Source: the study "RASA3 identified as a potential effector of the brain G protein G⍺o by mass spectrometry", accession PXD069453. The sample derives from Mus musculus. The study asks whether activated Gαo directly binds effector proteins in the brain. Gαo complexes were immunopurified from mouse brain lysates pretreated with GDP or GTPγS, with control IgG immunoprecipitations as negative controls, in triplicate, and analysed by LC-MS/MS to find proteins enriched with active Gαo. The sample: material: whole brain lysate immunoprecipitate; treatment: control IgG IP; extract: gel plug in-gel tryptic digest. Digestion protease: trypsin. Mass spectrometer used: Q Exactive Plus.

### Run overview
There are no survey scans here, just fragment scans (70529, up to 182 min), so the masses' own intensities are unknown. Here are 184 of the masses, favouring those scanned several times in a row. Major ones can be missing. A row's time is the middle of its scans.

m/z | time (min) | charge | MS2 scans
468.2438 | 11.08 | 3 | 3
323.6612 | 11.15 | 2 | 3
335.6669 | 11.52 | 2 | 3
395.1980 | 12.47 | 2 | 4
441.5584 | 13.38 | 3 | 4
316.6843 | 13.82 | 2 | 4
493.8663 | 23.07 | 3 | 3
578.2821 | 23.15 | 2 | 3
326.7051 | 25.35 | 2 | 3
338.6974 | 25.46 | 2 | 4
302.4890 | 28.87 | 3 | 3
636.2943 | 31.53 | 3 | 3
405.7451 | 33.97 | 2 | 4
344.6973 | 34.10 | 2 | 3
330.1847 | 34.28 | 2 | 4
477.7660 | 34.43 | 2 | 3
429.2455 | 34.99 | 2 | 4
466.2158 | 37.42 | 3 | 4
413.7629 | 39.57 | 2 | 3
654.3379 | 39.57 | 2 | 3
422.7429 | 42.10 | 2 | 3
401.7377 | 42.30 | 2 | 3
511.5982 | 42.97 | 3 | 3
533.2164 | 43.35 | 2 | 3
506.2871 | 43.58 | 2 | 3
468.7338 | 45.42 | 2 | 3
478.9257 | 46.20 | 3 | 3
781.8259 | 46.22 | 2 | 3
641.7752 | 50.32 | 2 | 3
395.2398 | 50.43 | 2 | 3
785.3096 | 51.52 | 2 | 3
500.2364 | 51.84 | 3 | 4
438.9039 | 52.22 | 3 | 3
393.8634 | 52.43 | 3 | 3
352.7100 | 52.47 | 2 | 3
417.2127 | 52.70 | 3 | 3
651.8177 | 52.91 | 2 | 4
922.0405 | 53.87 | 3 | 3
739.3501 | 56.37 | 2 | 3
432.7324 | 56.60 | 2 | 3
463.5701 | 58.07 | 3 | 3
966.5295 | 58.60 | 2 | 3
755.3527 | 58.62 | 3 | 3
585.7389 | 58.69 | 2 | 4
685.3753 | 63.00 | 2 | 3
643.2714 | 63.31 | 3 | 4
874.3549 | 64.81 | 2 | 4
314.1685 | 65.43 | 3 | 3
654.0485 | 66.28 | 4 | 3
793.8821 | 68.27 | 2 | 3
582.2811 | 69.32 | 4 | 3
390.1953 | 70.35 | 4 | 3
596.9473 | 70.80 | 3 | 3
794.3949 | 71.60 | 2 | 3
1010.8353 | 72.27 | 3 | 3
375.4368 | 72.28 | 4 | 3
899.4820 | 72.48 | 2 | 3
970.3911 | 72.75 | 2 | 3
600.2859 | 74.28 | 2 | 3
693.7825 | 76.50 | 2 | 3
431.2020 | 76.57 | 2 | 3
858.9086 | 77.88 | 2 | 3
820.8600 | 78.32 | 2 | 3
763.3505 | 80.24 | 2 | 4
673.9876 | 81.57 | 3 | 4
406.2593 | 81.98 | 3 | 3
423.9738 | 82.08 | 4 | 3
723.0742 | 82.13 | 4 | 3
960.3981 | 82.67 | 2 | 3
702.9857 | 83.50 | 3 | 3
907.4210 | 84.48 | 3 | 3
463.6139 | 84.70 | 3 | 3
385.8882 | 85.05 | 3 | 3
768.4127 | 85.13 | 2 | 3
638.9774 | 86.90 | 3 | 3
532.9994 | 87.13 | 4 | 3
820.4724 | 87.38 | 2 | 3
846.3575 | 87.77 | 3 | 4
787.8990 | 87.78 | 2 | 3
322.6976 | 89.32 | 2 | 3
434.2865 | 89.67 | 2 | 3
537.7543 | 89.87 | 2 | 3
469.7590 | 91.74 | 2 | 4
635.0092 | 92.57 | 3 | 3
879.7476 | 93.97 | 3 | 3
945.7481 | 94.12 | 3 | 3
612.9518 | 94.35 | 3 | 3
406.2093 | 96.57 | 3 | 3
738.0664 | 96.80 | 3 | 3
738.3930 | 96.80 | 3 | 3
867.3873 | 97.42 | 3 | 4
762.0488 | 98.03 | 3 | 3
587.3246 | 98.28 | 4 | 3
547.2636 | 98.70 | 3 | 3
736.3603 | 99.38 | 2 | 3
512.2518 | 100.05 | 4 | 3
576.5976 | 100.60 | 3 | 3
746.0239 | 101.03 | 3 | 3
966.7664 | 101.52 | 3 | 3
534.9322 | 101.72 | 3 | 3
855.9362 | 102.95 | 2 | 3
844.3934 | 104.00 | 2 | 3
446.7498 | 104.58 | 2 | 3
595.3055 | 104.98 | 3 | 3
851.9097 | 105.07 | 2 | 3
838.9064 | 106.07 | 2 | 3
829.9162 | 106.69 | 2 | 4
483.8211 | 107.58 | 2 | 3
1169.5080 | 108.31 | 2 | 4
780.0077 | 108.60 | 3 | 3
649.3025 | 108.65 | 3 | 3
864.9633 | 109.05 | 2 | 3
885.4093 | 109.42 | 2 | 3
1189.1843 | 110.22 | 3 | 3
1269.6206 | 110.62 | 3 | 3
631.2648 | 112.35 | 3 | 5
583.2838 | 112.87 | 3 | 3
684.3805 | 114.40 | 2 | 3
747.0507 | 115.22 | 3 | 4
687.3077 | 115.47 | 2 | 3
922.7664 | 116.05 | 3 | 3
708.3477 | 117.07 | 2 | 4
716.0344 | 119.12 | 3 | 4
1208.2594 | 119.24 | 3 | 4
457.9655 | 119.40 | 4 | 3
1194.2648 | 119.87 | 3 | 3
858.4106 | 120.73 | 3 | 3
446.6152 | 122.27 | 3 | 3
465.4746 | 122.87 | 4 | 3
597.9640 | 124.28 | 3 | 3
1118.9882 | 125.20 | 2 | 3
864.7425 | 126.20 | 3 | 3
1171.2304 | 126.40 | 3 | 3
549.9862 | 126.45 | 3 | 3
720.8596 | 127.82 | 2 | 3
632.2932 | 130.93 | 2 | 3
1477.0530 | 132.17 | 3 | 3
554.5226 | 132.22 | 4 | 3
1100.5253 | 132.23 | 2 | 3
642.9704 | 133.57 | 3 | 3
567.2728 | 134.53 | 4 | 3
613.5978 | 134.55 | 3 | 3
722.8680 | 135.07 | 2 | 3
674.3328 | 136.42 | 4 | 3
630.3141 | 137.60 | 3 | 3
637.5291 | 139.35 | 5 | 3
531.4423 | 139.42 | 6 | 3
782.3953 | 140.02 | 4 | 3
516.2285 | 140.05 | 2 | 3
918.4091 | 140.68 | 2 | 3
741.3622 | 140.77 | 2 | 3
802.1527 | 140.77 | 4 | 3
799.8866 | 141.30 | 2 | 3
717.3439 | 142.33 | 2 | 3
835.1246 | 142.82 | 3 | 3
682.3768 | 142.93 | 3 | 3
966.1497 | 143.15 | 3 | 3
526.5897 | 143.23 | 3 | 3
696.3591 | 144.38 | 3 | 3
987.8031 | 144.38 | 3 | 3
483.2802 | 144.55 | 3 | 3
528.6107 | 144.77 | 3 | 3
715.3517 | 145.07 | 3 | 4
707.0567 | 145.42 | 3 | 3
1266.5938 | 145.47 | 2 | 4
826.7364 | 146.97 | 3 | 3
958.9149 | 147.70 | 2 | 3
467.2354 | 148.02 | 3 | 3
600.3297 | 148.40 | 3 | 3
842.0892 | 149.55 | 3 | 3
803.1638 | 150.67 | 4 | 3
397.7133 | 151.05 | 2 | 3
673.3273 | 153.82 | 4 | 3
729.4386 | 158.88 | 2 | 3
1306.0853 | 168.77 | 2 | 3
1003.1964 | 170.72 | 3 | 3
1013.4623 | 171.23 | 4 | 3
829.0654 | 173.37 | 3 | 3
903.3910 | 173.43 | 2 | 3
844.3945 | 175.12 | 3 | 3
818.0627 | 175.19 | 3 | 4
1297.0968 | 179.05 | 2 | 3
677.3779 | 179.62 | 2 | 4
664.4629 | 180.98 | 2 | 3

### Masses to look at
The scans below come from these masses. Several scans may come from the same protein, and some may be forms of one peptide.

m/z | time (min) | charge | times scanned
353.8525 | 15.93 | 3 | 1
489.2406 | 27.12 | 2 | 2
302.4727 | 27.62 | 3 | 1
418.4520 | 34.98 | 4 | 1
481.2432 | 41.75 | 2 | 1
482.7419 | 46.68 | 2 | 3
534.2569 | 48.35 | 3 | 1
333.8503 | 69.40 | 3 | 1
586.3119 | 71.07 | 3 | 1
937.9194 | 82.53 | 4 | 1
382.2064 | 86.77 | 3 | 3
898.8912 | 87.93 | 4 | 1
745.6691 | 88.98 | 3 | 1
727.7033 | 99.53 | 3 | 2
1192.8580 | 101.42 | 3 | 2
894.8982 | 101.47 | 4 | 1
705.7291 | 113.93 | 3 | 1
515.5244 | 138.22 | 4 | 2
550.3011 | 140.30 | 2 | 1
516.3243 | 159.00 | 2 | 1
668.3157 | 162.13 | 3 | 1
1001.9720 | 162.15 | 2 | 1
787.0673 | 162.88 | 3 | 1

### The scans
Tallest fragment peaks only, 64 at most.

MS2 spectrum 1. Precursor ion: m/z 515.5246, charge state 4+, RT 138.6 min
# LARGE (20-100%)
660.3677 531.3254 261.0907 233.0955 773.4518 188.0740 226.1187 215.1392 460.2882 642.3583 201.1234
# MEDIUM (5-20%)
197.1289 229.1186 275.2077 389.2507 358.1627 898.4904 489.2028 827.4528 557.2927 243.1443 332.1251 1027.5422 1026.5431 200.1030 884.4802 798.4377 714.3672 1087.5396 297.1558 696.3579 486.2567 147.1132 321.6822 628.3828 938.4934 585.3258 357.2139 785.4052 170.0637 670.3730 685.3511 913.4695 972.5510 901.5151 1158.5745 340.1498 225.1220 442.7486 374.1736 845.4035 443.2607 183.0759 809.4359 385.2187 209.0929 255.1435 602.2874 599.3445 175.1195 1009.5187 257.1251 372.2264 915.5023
Candidates, best first:
  KNKNDFKPDTMINLPQR | 0.60
  anything else | 0.40
Source protein: RIKEN cDNA D430041D05 gene (D430041D05Rik, A0A2R8VKG2), if the peptide is right
Identified fragments: y1 = 175.1195, b2 = 243.1443, b9 = 1087.5396, b2-NH3 = 226.1187

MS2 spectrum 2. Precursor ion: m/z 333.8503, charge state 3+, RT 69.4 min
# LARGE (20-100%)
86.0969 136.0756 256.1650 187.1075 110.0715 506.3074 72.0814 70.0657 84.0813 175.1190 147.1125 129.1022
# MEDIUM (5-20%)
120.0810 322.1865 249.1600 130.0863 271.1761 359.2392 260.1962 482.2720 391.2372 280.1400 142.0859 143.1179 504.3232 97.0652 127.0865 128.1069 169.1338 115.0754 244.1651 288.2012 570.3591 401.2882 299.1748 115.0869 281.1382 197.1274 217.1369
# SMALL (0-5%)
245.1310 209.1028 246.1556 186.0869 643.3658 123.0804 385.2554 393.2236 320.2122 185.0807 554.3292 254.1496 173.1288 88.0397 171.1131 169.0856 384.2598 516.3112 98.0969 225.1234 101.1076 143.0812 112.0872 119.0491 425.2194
Candidates, best first:
  DVAAHFLAR | 0.99
Source protein: Adenylate cyclase type 5 (Adcy5, P84309) (or a close relative)
Identified fragments: y1 = 175.1190, y2 = 246.1556, y3 = 359.2392, y4 = 506.3074, y5 = 643.3658, y5++ = 322.1865, y7++ = 393.2236, a1 = 88.0397, a2 = 187.1075, int AA-CO = 115.0869, int AA = 143.0812, int VA-CO = 143.1179, int VA = 171.1131, int AH = 209.1028, int AAH = 280.1400, V immonium = 72.0814, L/I immonium = 86.0969, H immonium = 110.0715, R-NH3 immonium = 112.0872, F immonium = 120.0810

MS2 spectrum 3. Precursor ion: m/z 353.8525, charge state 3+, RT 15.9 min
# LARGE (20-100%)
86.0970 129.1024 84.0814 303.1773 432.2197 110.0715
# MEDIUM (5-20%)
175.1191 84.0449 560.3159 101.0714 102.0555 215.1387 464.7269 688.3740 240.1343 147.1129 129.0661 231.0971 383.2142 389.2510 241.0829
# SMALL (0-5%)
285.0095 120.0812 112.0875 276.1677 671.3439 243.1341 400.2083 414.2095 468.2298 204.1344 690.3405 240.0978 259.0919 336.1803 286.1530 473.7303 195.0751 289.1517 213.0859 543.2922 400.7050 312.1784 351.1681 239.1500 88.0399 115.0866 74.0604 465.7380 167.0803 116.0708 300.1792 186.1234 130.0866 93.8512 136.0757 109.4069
Candidates, best first:
  IEEQKEQR | 0.99
Source protein: Traf2 and NCK-interacting protein kinase (Tnik, P83510)
Identified fragments: y1 = 175.1191, y2 = 303.1773, y3 = 432.2197, y4 = 560.3159, y5 = 688.3740, y7++ = 473.7303, b2 = 243.1341, y2-NH3 = 286.1530, y3-H2O = 414.2095, y4-NH3 = 543.2922, y5-NH3 = 671.3439, y5-NH3++ = 336.1803, y6-H2O++ = 400.2083, y7-H2O++ = 464.7269, a2 = 215.1387, int EE-CO = 231.0971, int EE-H2O = 241.0829, int EE = 259.0919, E-H2O immonium = 84.0449, K-NH3 immonium = 84.0814, L/I immonium = 86.0970, Q immonium = 101.0714, E immonium = 102.0555, R-NH3 immonium = 112.0875

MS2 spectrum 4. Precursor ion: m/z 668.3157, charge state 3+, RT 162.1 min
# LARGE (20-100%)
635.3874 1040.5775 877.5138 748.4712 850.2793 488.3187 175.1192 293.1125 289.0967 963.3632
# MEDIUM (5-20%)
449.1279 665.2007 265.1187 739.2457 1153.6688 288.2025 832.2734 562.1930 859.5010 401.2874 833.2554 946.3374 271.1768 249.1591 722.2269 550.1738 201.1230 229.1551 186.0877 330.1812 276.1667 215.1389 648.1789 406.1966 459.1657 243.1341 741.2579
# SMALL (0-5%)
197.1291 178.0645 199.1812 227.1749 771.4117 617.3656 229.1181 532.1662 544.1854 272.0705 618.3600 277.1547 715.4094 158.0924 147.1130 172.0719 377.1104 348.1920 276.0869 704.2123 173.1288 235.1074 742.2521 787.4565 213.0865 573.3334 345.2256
Candidates, best first:
  C[Carbamidomethyl]QC[Carbamidomethyl]TDGQIYEIFSLIR | 0.99
Source protein: Dihydropyrimidinase-related protein 4 (Dpysl4, O35098)
Identified fragments: y1 = 175.1192, y2 = 288.2025, y3 = 401.2874, y4 = 488.3187, y5 = 635.3874, y6 = 748.4712, y7 = 877.5138, y8 = 1040.5775, y9 = 1153.6688, b2 = 289.0967, b3 = 449.1279, b4 = 550.1738, b5 = 665.2007, b6 = 722.2269, b7 = 850.2793, b8 = 963.3632, y1-NH3 = 158.0924, y2-NH3 = 271.1768, y5-NH3 = 618.3600, y7-H2O = 859.5010, b2-NH3 = 272.0705, b4-H2O = 532.1662, b5-NH3 = 648.1789, b6-H2O = 704.2123, b7-H2O = 832.2734, b7-NH3 = 833.2554, b8-NH3 = 946.3374, int SL-CO = 173.1288, int GQ = 186.0877, int LI-CO = 199.1812, int SL = 201.1230, int EI-CO = 215.1389, int LI = 227.1749, int FS = 235.1074, int EI = 243.1341, int IY-CO = 249.1591, int YE-CO = 265.1187, int IY = 277.1547, int YE = 293.1125, int IFS-H2O = 330.1812, int IFS = 348.1920, int C[Carbamidomethyl]TD = 377.1104, int IYE = 406.1966

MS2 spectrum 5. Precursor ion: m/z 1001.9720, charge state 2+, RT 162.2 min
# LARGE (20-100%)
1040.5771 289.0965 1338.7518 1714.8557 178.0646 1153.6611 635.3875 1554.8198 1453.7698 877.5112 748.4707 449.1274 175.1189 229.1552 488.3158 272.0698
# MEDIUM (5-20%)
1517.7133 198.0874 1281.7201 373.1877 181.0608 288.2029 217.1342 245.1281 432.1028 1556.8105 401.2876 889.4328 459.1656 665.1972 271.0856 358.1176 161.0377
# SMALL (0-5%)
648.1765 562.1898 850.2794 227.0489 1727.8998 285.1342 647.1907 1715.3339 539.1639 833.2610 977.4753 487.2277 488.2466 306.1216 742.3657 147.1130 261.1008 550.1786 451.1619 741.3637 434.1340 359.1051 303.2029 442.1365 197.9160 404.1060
The same neutral mass as scan 4, in a different charge state and at about the same time. Recurring here: scan 4's y2, y3, y4, y5, y6, y7, y8 and y9.
Candidates, best first:
  C[Carbamidomethyl]QC[Carbamidomethyl]TDGQIYEIFSLIR | 0.99
Source protein: Dihydropyrimidinase-related protein 4 (Dpysl4, O35098)
Identified fragments: y1 = 175.1189, y2 = 288.2029, y3 = 401.2876, y4 = 488.3158, y5 = 635.3875, y6 = 748.4707, y7 = 877.5112, y8 = 1040.5771, y9 = 1153.6611, y10 = 1281.7201, y11 = 1338.7518, y12 = 1453.7698, y13 = 1554.8198, y14 = 1714.8557, b2 = 289.0965, b3 = 449.1274, b4 = 550.1786, b5 = 665.1972, b7 = 850.2794, b2-H2O = 271.0856, b2-NH3 = 272.0698, b3-NH3 = 432.1028, b5-H2O = 647.1907, b5-NH3 = 648.1765, b7-NH3 = 833.2610, a2 = 261.1008, int C[Carbamidomethyl]TDG = 434.1340

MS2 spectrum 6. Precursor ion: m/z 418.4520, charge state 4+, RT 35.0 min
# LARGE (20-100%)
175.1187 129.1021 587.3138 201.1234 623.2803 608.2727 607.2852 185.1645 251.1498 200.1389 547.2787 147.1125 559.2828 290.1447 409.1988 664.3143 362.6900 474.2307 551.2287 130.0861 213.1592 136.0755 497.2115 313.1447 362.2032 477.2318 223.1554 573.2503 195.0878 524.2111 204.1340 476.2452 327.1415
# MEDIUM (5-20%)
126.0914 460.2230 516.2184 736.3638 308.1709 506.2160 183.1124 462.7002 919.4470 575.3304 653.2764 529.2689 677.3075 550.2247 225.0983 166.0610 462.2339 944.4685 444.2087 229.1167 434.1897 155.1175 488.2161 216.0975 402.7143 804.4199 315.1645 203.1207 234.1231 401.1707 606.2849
Candidates, best first:
  HSQYHVDGSLEKDR | 0.99
Source protein: Serine/threonine-protein phosphatase PGAM5, mitochondrial (Pgam5, Q8BX10)
Identified fragments: y1 = 175.1187, y2 = 290.1447, y4 = 547.2787, y7 = 804.4199, y7++ = 402.7143, y8 = 919.4470, y8++ = 460.2230, b2 = 225.0983, b4 = 516.2184, b5 = 653.2764, b5++ = 327.1415, b7++ = 434.1897, b8++ = 462.7002, b9++ = 506.2160, y4-H2O = 529.2689, b9-H2O++ = 497.2115, Y immonium = 136.0755

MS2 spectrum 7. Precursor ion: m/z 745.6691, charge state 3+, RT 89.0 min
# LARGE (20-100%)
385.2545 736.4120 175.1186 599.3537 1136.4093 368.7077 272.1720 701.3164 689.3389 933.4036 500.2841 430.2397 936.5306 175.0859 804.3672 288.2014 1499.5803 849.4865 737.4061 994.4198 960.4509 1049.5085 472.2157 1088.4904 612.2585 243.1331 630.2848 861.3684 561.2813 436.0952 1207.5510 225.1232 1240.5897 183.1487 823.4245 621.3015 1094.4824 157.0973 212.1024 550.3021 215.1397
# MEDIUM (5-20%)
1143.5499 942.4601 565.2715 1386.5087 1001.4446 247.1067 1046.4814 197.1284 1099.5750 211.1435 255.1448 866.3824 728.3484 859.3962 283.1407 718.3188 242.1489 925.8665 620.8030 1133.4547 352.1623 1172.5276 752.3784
Candidates, best first:
  ERADSAAC[Carbamidomethyl]C[Carbamidomethyl]DYSLHVDIPR | 0.99
Source protein: Dihydropyrimidinase-related protein 4 (Dpysl4, O35098)
Identified fragments: y1 = 175.1186, y2 = 272.1720, y3 = 385.2545, y4 = 500.2841, y5 = 599.3537, y6 = 736.4120, y6++ = 368.7077, y7 = 849.4865, y8 = 936.5306, y9 = 1099.5750, y9++ = 550.3021, b4 = 472.2157, b6 = 630.2848, b7 = 701.3164, b8 = 861.3684, b10 = 1136.4093, b12 = 1386.5087, b13 = 1499.5803, b16++ = 925.8665, y2-NH3 = 255.1448, int IP-CO = 183.1487, int IP = 211.1435, int HVD = 352.1623, int C[Carbamidomethyl]C[Carbamidomethyl]D = 436.0952

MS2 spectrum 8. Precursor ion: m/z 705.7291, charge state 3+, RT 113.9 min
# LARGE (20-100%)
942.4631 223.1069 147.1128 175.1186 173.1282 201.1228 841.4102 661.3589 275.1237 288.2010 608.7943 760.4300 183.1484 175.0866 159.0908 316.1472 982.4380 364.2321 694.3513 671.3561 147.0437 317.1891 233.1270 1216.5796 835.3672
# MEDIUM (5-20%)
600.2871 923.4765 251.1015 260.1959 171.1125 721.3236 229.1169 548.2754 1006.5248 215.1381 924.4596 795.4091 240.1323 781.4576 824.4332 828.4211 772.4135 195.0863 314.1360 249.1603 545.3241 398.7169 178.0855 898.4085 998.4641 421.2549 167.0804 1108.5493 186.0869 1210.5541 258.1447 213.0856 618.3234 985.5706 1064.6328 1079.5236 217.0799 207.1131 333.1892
Candidates, best first:
  ILHGGM[Oxidation]VAQQGLLHVGDIIK | 0.90
Source protein: MAGUK p55 subfamily member 2 (Mpp2, Q9WV34)
Identified fragments: y1 = 147.1128, y2 = 260.1959, y5 = 545.3241, y7 = 781.4576, y10 = 1064.6328, b3 = 364.2321, b4 = 421.2549, b8 = 795.4091, b9 = 923.4765, b11 = 1108.5493

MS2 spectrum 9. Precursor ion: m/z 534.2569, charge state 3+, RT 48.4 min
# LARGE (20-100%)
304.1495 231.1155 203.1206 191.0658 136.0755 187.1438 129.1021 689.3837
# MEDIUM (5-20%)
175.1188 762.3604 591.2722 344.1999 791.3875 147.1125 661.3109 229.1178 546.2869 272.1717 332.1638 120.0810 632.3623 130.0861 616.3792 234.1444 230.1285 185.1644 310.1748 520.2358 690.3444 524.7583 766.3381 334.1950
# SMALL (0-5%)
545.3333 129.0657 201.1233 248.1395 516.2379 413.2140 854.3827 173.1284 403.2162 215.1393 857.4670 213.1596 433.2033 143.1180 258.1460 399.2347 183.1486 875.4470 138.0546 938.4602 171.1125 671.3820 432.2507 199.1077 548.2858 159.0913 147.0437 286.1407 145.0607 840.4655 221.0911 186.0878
Candidates, best first: not identified
Some peaks fit a peptide that may have been co-isolated: NKHEAM[Oxidation]ITDLEER/3 at m/z 534.59, with y1 = 175.1188, y3 = 433.2033, y4 = 546.2869, y5 = 661.3109, y6 = 762.3604, y7 = 875.4470

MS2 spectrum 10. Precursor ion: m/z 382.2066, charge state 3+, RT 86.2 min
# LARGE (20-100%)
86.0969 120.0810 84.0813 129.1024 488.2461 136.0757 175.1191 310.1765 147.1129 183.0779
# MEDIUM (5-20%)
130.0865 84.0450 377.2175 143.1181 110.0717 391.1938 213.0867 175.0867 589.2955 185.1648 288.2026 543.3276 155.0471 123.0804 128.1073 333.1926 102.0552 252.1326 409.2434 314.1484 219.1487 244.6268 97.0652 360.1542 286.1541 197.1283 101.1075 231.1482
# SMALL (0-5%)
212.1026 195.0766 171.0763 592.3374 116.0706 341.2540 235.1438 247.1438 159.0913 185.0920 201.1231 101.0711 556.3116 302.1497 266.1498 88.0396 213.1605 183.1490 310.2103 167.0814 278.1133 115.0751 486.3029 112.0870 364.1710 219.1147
Candidates, best first:
  KTFPDFVYK | 0.99
Source protein: Dihydropyrimidinase-related protein 4 (Dpysl4, O35098)
Identified fragments: y1 = 147.1129, y2 = 310.1765, y3 = 409.2434, y4 = 556.3116, b3 = 377.2175, b5 = 589.2955, y1-H2O = 129.1024, y1-NH3 = 130.0865, a1 = 101.1075, int FPD = 360.1542, K-NH3 immonium = 84.0813, D immonium = 88.0396, F immonium = 120.0810, Y immonium = 136.0757

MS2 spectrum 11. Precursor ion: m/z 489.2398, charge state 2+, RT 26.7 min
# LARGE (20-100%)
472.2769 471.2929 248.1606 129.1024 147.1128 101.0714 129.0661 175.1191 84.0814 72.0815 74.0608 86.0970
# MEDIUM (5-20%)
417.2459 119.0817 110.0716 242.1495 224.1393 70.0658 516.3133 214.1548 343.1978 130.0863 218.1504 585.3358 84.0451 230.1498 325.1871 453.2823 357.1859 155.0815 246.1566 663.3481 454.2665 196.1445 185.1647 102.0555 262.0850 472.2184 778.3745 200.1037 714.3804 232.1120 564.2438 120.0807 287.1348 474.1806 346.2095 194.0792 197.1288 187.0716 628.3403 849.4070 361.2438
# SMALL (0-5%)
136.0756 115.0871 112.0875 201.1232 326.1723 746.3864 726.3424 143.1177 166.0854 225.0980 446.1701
Candidates, best first:
  GAADM[Oxidation]VAQAK | 0.99
Source protein: Dihydropyrimidinase-related protein 4 (Dpysl4, O35098)
Identified fragments: y1 = 147.1128, y2 = 218.1504, y3 = 346.2095, y4 = 417.2459, y5 = 516.3133, y6 = 663.3481, y7 = 778.3745, y8 = 849.4070, b2 = 129.0661, b3 = 200.1037, y1-H2O = 129.1024, y1-NH3 = 130.0863, y2-NH3 = 201.1232, y7-CH4SO = 714.3804, a2 = 101.0714, V immonium = 72.0815, Q-NH3 immonium = 84.0451, K-NH3 immonium = 84.0814

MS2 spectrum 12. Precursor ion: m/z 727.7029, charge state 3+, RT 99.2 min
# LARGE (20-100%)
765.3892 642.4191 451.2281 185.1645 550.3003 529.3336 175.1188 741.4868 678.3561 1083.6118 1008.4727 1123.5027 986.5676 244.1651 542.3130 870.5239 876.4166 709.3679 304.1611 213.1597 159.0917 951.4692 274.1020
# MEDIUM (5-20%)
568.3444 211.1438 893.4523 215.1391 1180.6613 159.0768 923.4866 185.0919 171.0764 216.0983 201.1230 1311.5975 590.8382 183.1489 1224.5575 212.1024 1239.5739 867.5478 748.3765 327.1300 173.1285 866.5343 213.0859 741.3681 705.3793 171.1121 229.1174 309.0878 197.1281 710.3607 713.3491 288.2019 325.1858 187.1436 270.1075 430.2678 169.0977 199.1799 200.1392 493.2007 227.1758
Candidates, best first:
  KTSLVIVESTDDQSQVFER | 0.99
Source protein: Ankyrin-2 (Ank2, Q8C8R3)
Identified fragments: y1 = 175.1188, y2 = 304.1611, y3 = 451.2281, y4 = 550.3003, y5 = 678.3561, y6 = 765.3892, y7 = 893.4523, y8 = 1008.4727, y9 = 1123.5027, y10 = 1224.5575, y11 = 1311.5975, y15++ = 876.4166, b3++ = 159.0917, b4 = 430.2678, b5 = 529.3336, b6 = 642.4191, b7 = 741.4868, b8 = 870.5239, int SL-CO = 173.1285, int LV-CO = 185.1645, int SL = 201.1230, int LV = 213.1597, int QS = 216.0983, int VE = 229.1174

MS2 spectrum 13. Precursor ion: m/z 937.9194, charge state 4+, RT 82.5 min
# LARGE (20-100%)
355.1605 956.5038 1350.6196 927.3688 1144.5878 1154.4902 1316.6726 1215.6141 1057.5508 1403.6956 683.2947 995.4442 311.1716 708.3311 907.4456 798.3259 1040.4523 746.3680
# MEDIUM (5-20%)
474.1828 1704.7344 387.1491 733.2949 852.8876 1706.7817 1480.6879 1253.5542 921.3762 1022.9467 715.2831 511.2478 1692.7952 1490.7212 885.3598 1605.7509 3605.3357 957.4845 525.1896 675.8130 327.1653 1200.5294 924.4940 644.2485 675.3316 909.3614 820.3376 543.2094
Candidates, best first:
  RYVSSDGTEKEEVTM[Oxidation]QGMPQEPVNIEDGDNYSK | 0.45
  RYVSSDGTEKEEVTMQGM[Oxidation]PQEPVNIEDGDNYSK | 0.45
Source protein: Ankyrin-2 (Ank2, Q8C8R3)
Identified fragments (best match): y4 = 511.2478, y6 = 683.2947, y7 = 798.3259, y8 = 927.3688, y9 = 1040.4523, y10 = 1154.4902, y11 = 1253.5542, y12 = 1350.6196, y12++ = 675.8130, y15++ = 852.8876, b6 = 708.3311, b9 = 995.4442, b13 = 1480.6879, b18++ = 1022.9467, y8-H2O = 909.3614, int PVN = 311.1716, int PQE = 355.1605

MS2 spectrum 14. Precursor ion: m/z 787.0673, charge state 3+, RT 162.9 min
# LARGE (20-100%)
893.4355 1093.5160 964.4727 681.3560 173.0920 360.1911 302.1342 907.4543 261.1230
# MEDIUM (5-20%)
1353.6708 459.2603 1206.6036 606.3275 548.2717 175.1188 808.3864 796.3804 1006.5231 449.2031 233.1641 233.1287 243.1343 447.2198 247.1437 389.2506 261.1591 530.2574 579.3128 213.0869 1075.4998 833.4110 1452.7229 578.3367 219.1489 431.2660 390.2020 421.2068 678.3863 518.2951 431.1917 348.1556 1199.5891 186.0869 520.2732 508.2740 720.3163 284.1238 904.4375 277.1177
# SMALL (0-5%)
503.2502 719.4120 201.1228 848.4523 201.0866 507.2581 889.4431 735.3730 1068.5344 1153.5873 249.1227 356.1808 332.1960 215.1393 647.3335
Candidates, best first:
  TAEFVPYVVFIEAPDYETLR | 0.99
Source protein: MAGUK p55 subfamily member 2 (Mpp2, Q9WV34)
Identified fragments: y1 = 175.1188, y3 = 389.2506, y4 = 518.2951, y5 = 681.3560, y6 = 796.3804, y7 = 893.4355, y7++ = 447.2198, y8 = 964.4727, y9 = 1093.5160, y10 = 1206.6036, y11 = 1353.6708, y12 = 1452.7229, b2 = 173.0920, b3 = 302.1342, b4 = 449.2031, b5 = 548.2717, b7 = 808.3864, b8 = 907.4543, b9 = 1006.5231, b10 = 1153.5873, y9-H2O = 1075.4998, b3-H2O = 284.1238, b4-H2O = 431.1917, b5-H2O = 530.2574, b8-H2O = 889.4431, a4 = 421.2068, a5 = 520.2732, int AE = 201.0866, int PD = 213.0869, int TL = 215.1393, int FV-CO = 219.1489, int PY-CO = 233.1287, int FI-CO = 233.1641, int IE = 243.1343, int FV = 247.1437, int EF-CO = 249.1227, int PY = 261.1230, int FI = 261.1591, int EF = 277.1177, int AEF = 348.1556, int VPY = 360.1911, int FIE = 390.2020, int VPYV = 459.2603, int FVPY = 507.2581, int PYVVF = 606.3275, int PYVVFI = 719.4120

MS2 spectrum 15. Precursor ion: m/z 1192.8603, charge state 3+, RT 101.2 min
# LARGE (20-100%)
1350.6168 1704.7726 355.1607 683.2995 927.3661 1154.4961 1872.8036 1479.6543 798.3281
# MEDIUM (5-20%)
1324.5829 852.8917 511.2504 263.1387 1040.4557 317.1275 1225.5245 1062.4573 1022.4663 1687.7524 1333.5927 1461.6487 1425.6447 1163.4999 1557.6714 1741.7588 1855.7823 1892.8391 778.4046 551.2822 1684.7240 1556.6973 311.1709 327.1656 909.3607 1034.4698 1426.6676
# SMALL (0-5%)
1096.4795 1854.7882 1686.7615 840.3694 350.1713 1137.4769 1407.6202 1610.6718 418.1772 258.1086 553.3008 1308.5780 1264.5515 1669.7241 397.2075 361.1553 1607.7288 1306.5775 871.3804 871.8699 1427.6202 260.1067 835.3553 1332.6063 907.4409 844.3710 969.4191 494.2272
Candidates, best first:
  YVSSDGTEKEEVTMQGMPQEPVNIEDGDNYSK | 0.99
Source protein: Ankyrin-2 (Ank2, Q8C8R3)
Identified fragments: y3 = 397.2075, y4 = 511.2504, y6 = 683.2995, y7 = 798.3281, y8 = 927.3661, y9 = 1040.4557, y10 = 1154.4961, y12 = 1350.6168, y13 = 1479.6543, y14 = 1607.7288, y15 = 1704.7726, y15++ = 852.8917, y17 = 1892.8391, b2 = 263.1387, b3 = 350.1713, b10 = 1096.4795, b11 = 1225.5245, b12 = 1324.5829, b13 = 1425.6447, b14 = 1556.6973, b15 = 1684.7240, b16 = 1741.7588, b16++ = 871.3804, b17 = 1872.8036, y4-NH3 = 494.2272, y8-H2O = 909.3607, y10-NH3 = 1137.4769, y12-H2O = 1332.6063, y12-NH3 = 1333.5927, y13-H2O = 1461.6487, y15-H2O = 1686.7615, y15-NH3 = 1687.7524, y15-NH3++ = 844.3710, b12-H2O = 1306.5775, b13-H2O = 1407.6202, b17-H2O = 1854.7882, b17-NH3 = 1855.7823, int QE = 258.1086, int MQ = 260.1067, int PVN = 311.1709, int MQG = 317.1275, int PQE = 355.1607, int TMQ = 361.1553, int TMQG = 418.1772, int PQEPV = 551.2822, int PVNIE = 553.3008

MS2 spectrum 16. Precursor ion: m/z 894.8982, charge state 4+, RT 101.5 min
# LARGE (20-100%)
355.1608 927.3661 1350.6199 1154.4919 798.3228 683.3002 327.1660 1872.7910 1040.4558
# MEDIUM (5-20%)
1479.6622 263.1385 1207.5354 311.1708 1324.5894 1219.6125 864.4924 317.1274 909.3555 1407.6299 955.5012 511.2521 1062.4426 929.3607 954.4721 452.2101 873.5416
The same neutral mass as scan 15, in a different charge state and at about the same time. Recurring here: that scan's y4, y6, y7, y8, y9, y10, y12 and y13.
Candidates, best first:
  YVSSDGTEKEEVTMQGMPQEPVNIEDGDNYSK | 0.90
Source protein: Ankyrin-2 (Ank2, Q8C8R3)
Identified fragments: y4 = 511.2521, y6 = 683.3002, y7 = 798.3228, y8 = 927.3661, y9 = 1040.4558, y10 = 1154.4919, y12 = 1350.6199, y13 = 1479.6622, b2 = 263.1385, b12 = 1324.5894, b17 = 1872.7910, y8-H2O = 909.3555, b13-H2O = 1407.6299, int PVN = 311.1708, int MQG = 317.1274, int PQE = 355.1608, int PQEP = 452.2101

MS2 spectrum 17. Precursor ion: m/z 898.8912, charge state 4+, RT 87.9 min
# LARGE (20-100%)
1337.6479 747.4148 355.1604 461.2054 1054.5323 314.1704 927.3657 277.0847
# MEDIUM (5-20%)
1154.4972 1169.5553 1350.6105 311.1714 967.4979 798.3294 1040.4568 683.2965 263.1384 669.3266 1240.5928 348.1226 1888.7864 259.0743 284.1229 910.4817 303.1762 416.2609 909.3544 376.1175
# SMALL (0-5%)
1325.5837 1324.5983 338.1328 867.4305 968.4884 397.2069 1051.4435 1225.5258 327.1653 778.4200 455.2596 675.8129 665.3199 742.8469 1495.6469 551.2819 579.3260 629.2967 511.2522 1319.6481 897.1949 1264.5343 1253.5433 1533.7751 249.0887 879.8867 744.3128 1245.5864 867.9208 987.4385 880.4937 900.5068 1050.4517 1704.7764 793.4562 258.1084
Relative to scan 16, the neutral mass is about 15.97 Da heavier. Shared peaks include that scan's b12, y4, y6, y7, y8, y9, y10 and y12. Shifted by that mass: that scan's b17 to 1888.7864.
Candidates, best first:
  YVSSDGTEKEEVTM[Oxidation]QGMPQEPVNIEDGDNYSK | 0.50
  YVSSDGTEKEEVTMQGM[Oxidation]PQEPVNIEDGDNYSK | 0.40
Source protein: Ankyrin-2 (Ank2, Q8C8R3)
Identified fragments (best match): y3 = 397.2069, y4 = 511.2522, y6 = 683.2965, y7 = 798.3294, y8 = 927.3657, y9 = 1040.4568, y10 = 1154.4972, y11 = 1253.5433, y12 = 1350.6105, y12++ = 675.8129, y15 = 1704.7764, b2 = 263.1384, b11 = 1225.5258, b12 = 1324.5983, b17 = 1888.7864, y8-H2O = 909.3544, int PVN = 311.1714, int PQE = 355.1604, int PQEPV = 551.2819

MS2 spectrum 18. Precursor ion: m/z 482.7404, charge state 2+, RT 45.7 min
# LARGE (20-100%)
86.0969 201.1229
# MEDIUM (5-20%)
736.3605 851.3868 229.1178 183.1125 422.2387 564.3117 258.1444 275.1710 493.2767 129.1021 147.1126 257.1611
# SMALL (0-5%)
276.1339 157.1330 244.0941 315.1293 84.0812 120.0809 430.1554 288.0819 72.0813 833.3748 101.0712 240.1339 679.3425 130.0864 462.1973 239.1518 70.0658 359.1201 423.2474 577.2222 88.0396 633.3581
Candidates, best first:
  LDGDAAFQK | 0.99
Source protein: Ankyrin-2 (Ank2, Q8C8R3)
Identified fragments: y1 = 147.1126, y2 = 275.1710, y3 = 422.2387, y4 = 493.2767, y5 = 564.3117, y6 = 679.3425, y7 = 736.3605, y8 = 851.3868, b2 = 229.1178, y1-H2O = 129.1021, y1-NH3 = 130.0864, y2-H2O = 257.1611, y8-H2O = 833.3748, a2 = 201.1229, a3 = 258.1444, int GDA = 244.0941, int FQ = 276.1339, int DGD = 288.0819, int GDAA = 315.1293, int DGDA = 359.1201, K-NH3 immonium = 84.0812, L/I immonium = 86.0969, D immonium = 88.0396, Q immonium = 101.0712, F immonium = 120.0809

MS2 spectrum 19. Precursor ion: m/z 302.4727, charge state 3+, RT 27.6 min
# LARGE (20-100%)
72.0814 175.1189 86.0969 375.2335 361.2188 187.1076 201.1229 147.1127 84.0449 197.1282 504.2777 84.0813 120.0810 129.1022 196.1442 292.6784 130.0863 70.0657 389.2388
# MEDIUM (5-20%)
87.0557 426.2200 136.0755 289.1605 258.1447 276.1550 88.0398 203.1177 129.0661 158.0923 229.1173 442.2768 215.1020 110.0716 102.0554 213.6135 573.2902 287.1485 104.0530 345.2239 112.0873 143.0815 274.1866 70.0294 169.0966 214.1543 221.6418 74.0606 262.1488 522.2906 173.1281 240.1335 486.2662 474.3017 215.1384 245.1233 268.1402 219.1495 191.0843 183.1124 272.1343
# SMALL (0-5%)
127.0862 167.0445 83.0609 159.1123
Candidates, best first:
  NSMFHNR | 0.98
Source protein: Protein arginine N-methyltransferase 1 (Prmt1, Q9JIF0)
Identified fragments: y1 = 175.1189, y2 = 289.1605, y3 = 426.2200, y3++ = 213.6135, y4 = 573.2902, y4++ = 287.1485, y1-NH3 = 158.0923, y2-NH3 = 272.1343, a1 = 87.0557, M immonium = 104.0530, H immonium = 110.0716, R-NH3 immonium = 112.0873, F immonium = 120.0810

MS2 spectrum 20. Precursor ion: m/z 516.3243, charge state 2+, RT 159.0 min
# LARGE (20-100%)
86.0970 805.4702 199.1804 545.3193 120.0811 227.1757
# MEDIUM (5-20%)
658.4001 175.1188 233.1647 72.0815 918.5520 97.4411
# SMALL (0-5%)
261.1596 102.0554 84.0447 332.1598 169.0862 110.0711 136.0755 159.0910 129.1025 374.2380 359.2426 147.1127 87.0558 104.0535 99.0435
Candidates, best first:
  ILFIWAIR | 0.99
Source protein: TBC1 domain family member 22A (Tbc1d22a, Q8R5A6)
Identified fragments: y1 = 175.1188, y3 = 359.2426, y4 = 545.3193, y5 = 658.4001, y6 = 805.4702, y7 = 918.5520, b2 = 227.1757, b3 = 374.2380, a2 = 199.1804, int LF-CO = 233.1647, int LF = 261.1596, L/I immonium = 86.0970, F immonium = 120.0811, W immonium = 159.0910

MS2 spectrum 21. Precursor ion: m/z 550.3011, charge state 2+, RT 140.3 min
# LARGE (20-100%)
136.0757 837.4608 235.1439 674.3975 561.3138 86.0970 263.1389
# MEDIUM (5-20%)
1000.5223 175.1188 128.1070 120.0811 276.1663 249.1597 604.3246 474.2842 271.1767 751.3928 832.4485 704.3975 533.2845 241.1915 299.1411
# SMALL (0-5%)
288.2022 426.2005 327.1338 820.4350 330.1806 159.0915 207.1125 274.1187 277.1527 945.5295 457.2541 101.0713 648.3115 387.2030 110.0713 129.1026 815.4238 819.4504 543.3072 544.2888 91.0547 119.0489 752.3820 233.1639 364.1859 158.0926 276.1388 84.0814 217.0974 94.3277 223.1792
Candidates, best first:
  VYYLSWLR | 0.99
Source protein: Traf2 and NCK-interacting protein kinase (Tnik, P83510) (or a close relative)
Identified fragments: y1 = 175.1188, y2 = 288.2022, y3 = 474.2842, y4 = 561.3138, y5 = 674.3975, y6 = 837.4608, y7 = 1000.5223, b2 = 263.1389, b3 = 426.2005, y1-NH3 = 158.0926, y2-NH3 = 271.1767, y3-NH3 = 457.2541, y4-H2O = 543.3072, y4-NH3 = 544.2888, y6-H2O = 819.4504, y6-NH3 = 820.4350, a2 = 235.1439, int YL-CO = 249.1597, int SW = 274.1187, int YL = 277.1527, int YY-CO = 299.1411, int YY = 327.1338, int YLS = 364.1859, int LSW = 387.2030, L/I immonium = 86.0970, Y immonium = 136.0757, W immonium = 159.0915

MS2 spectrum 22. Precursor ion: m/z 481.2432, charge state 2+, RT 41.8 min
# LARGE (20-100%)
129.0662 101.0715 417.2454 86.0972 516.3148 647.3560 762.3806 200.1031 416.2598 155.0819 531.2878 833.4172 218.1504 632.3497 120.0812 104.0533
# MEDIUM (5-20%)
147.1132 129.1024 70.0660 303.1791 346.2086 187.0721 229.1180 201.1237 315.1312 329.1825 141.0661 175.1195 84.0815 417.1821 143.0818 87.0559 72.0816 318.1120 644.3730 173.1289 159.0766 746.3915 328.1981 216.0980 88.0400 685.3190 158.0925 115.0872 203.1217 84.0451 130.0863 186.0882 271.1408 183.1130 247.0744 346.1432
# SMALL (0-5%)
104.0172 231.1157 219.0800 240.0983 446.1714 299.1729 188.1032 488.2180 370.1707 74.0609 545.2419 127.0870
Compared with scan 11, this peptide measures about 15.99 Da lighter. The peaks in common include scan 11's b2, b3, y1, y2, y3, y4 and y5. Shifted by that mass: scan 11's y6 to 647.3560, y7 to 762.3806, y8 to 833.4172.
Candidates, best first:
  GAADMVAQAK | 0.99
Source protein: Dihydropyrimidinase-related protein 4 (Dpysl4, O35098)
Identified fragments: y1 = 147.1132, y2 = 218.1504, y3 = 346.2086, y4 = 417.2454, y5 = 516.3148, y6 = 647.3560, y7 = 762.3806, y8 = 833.4172, b2 = 129.0662, b3 = 200.1031, b4 = 315.1312, b5 = 446.1714, b6 = 545.2419, y1-H2O = 129.1024, y1-NH3 = 130.0863, y2-NH3 = 201.1237, y3-H2O = 328.1981, y3-NH3 = 329.1825, a2 = 101.0715, int AA-CO = 115.0872, int AA = 143.0818, int AD-CO = 159.0766, int AD = 187.0721, int MV-CO = 203.1217, int DM-CO = 219.0800, int MV = 231.1157, int DM = 247.0744, int AQA = 271.1408, int VAQ = 299.1729, int ADM = 318.1120, int DMV = 346.1432, int ADMV = 417.1821, V immonium = 72.0816, Q-NH3 immonium = 84.0451, K-NH3 immonium = 84.0815, D immonium = 88.0400, M immonium = 104.0533

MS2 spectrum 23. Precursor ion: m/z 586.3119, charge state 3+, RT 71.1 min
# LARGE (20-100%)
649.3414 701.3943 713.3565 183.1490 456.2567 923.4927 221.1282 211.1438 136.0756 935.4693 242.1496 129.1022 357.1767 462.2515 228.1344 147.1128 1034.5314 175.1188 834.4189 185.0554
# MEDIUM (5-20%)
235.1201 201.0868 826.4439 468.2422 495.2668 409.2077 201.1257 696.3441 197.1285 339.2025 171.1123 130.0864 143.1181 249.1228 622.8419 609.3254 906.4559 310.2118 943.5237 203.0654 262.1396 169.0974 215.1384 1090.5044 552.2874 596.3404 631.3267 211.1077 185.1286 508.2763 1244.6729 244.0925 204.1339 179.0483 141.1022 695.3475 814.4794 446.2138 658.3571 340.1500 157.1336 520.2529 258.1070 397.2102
Candidates, best first:
  AGLAEAPLVTGQPGPGHGK | 0.90
Source protein: Phosphatidylinositol 4-phosphate 5-kinase type-1 gamma (Pip5k1c, O70161)
Identified fragments: y1 = 147.1128, y2 = 204.1339, y5 = 495.2668, y6 = 552.2874, y7 = 649.3414, y9 = 834.4189, y10 = 935.4693, y10++ = 468.2422, y11 = 1034.5314, y13 = 1244.6729, y13++ = 622.8419, y14++ = 658.3571, b3 = 242.1496, y1-H2O = 129.1022, y1-NH3 = 130.0864, int PLV = 310.2118, int PGPGH = 446.2138, int PLVTGQ = 596.3404
Probable co-eluting peptide: LNELPSTLQR/2 at m/z 585.83, with y1 = 175.1188, b2 = 228.1344, b3 = 357.1767, y6 = 701.3943, y7 = 814.4794, y8 = 943.5237

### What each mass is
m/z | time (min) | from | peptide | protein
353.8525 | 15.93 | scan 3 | IEEQKEQR | Tnik
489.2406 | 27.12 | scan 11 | GAADM[Oxidation]VAQAK | Dpysl4
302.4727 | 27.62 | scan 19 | NSMFHNR | Prmt1
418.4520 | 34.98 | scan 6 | HSQYHVDGSLEKDR | Pgam5
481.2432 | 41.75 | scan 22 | GAADMVAQAK | Dpysl4
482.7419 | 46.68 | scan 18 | LDGDAAFQK | Ank2
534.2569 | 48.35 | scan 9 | unknown | -
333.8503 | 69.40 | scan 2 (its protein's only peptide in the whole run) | DVAAHFLAR | Adcy5 (or a close relative) (rests on one peptide)
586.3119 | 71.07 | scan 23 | AGLAEAPLVTGQPGPGHGK | Pip5k1c
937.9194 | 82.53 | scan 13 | RYVSSDGTEKEEVTM[Oxidation]QGMPQEPVNIEDGDNYSK (site uncertain) | Ank2
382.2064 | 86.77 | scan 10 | KTFPDFVYK | Dpysl4
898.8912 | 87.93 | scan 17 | YVSSDGTEKEEVTM[Oxidation]QGMPQEPVNIEDGDNYSK (site uncertain) | Ank2
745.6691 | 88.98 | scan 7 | ERADSAAC[Carbamidomethyl]C[Carbamidomethyl]DYSLHVDIPR | Dpysl4
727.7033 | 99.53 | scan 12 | KTSLVIVESTDDQSQVFER | Ank2
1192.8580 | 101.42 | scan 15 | YVSSDGTEKEEVTMQGMPQEPVNIEDGDNYSK | Ank2
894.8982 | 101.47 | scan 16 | YVSSDGTEKEEVTMQGMPQEPVNIEDGDNYSK | Ank2
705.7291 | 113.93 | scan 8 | ILHGGM[Oxidation]VAQQGLLHVGDIIK | Mpp2
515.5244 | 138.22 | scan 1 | KNKNDFKPDTMINLPQR (uncertain) | RIKEN cDNA D430041D05 gene (A0A2R8VKG2), if the peptide is right
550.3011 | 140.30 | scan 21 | VYYLSWLR | Tnik (or a close relative)
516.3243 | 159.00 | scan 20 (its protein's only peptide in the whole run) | ILFIWAIR | Tbc1d22a (rests on one peptide)
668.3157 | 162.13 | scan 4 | C[Carbamidomethyl]QC[Carbamidomethyl]TDGQIYEIFSLIR | Dpysl4
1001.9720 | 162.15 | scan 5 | C[Carbamidomethyl]QC[Carbamidomethyl]TDGQIYEIFSLIR | Dpysl4
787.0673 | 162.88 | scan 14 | TAEFVPYVVFIEAPDYETLR | Mpp2

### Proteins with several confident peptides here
- Scans 3 and 21: 2 peptides of Traf2 and NCK-interacting protein kinase (Tnik, P83510). These scans cover residues 395-402 and 1075-1082 of its 1323 residues. 1 of the peptides could also come from a close relative.
- Scans 4, 5, 7, 10, 11 and 22: 4 peptides of Dihydropyrimidinase-related protein 4 (Dpysl4, O35098). These scans cover residues 125-143, 174-189, 259-268 and 472-480 of its 572 residues.
- Scans 8 and 14: 2 peptides of MAGUK p55 subfamily member 2 (Mpp2, Q9WV34). These scans cover residues 167-186 and 458-477 of its 552 residues.
- Scans 12, 13, 15, 16, 17 and 18: 4 peptides of Ankyrin-2 (Ank2, Q8C8R3). These scans cover residues 3784-3811 and 3847-3879 of its 3898 residues.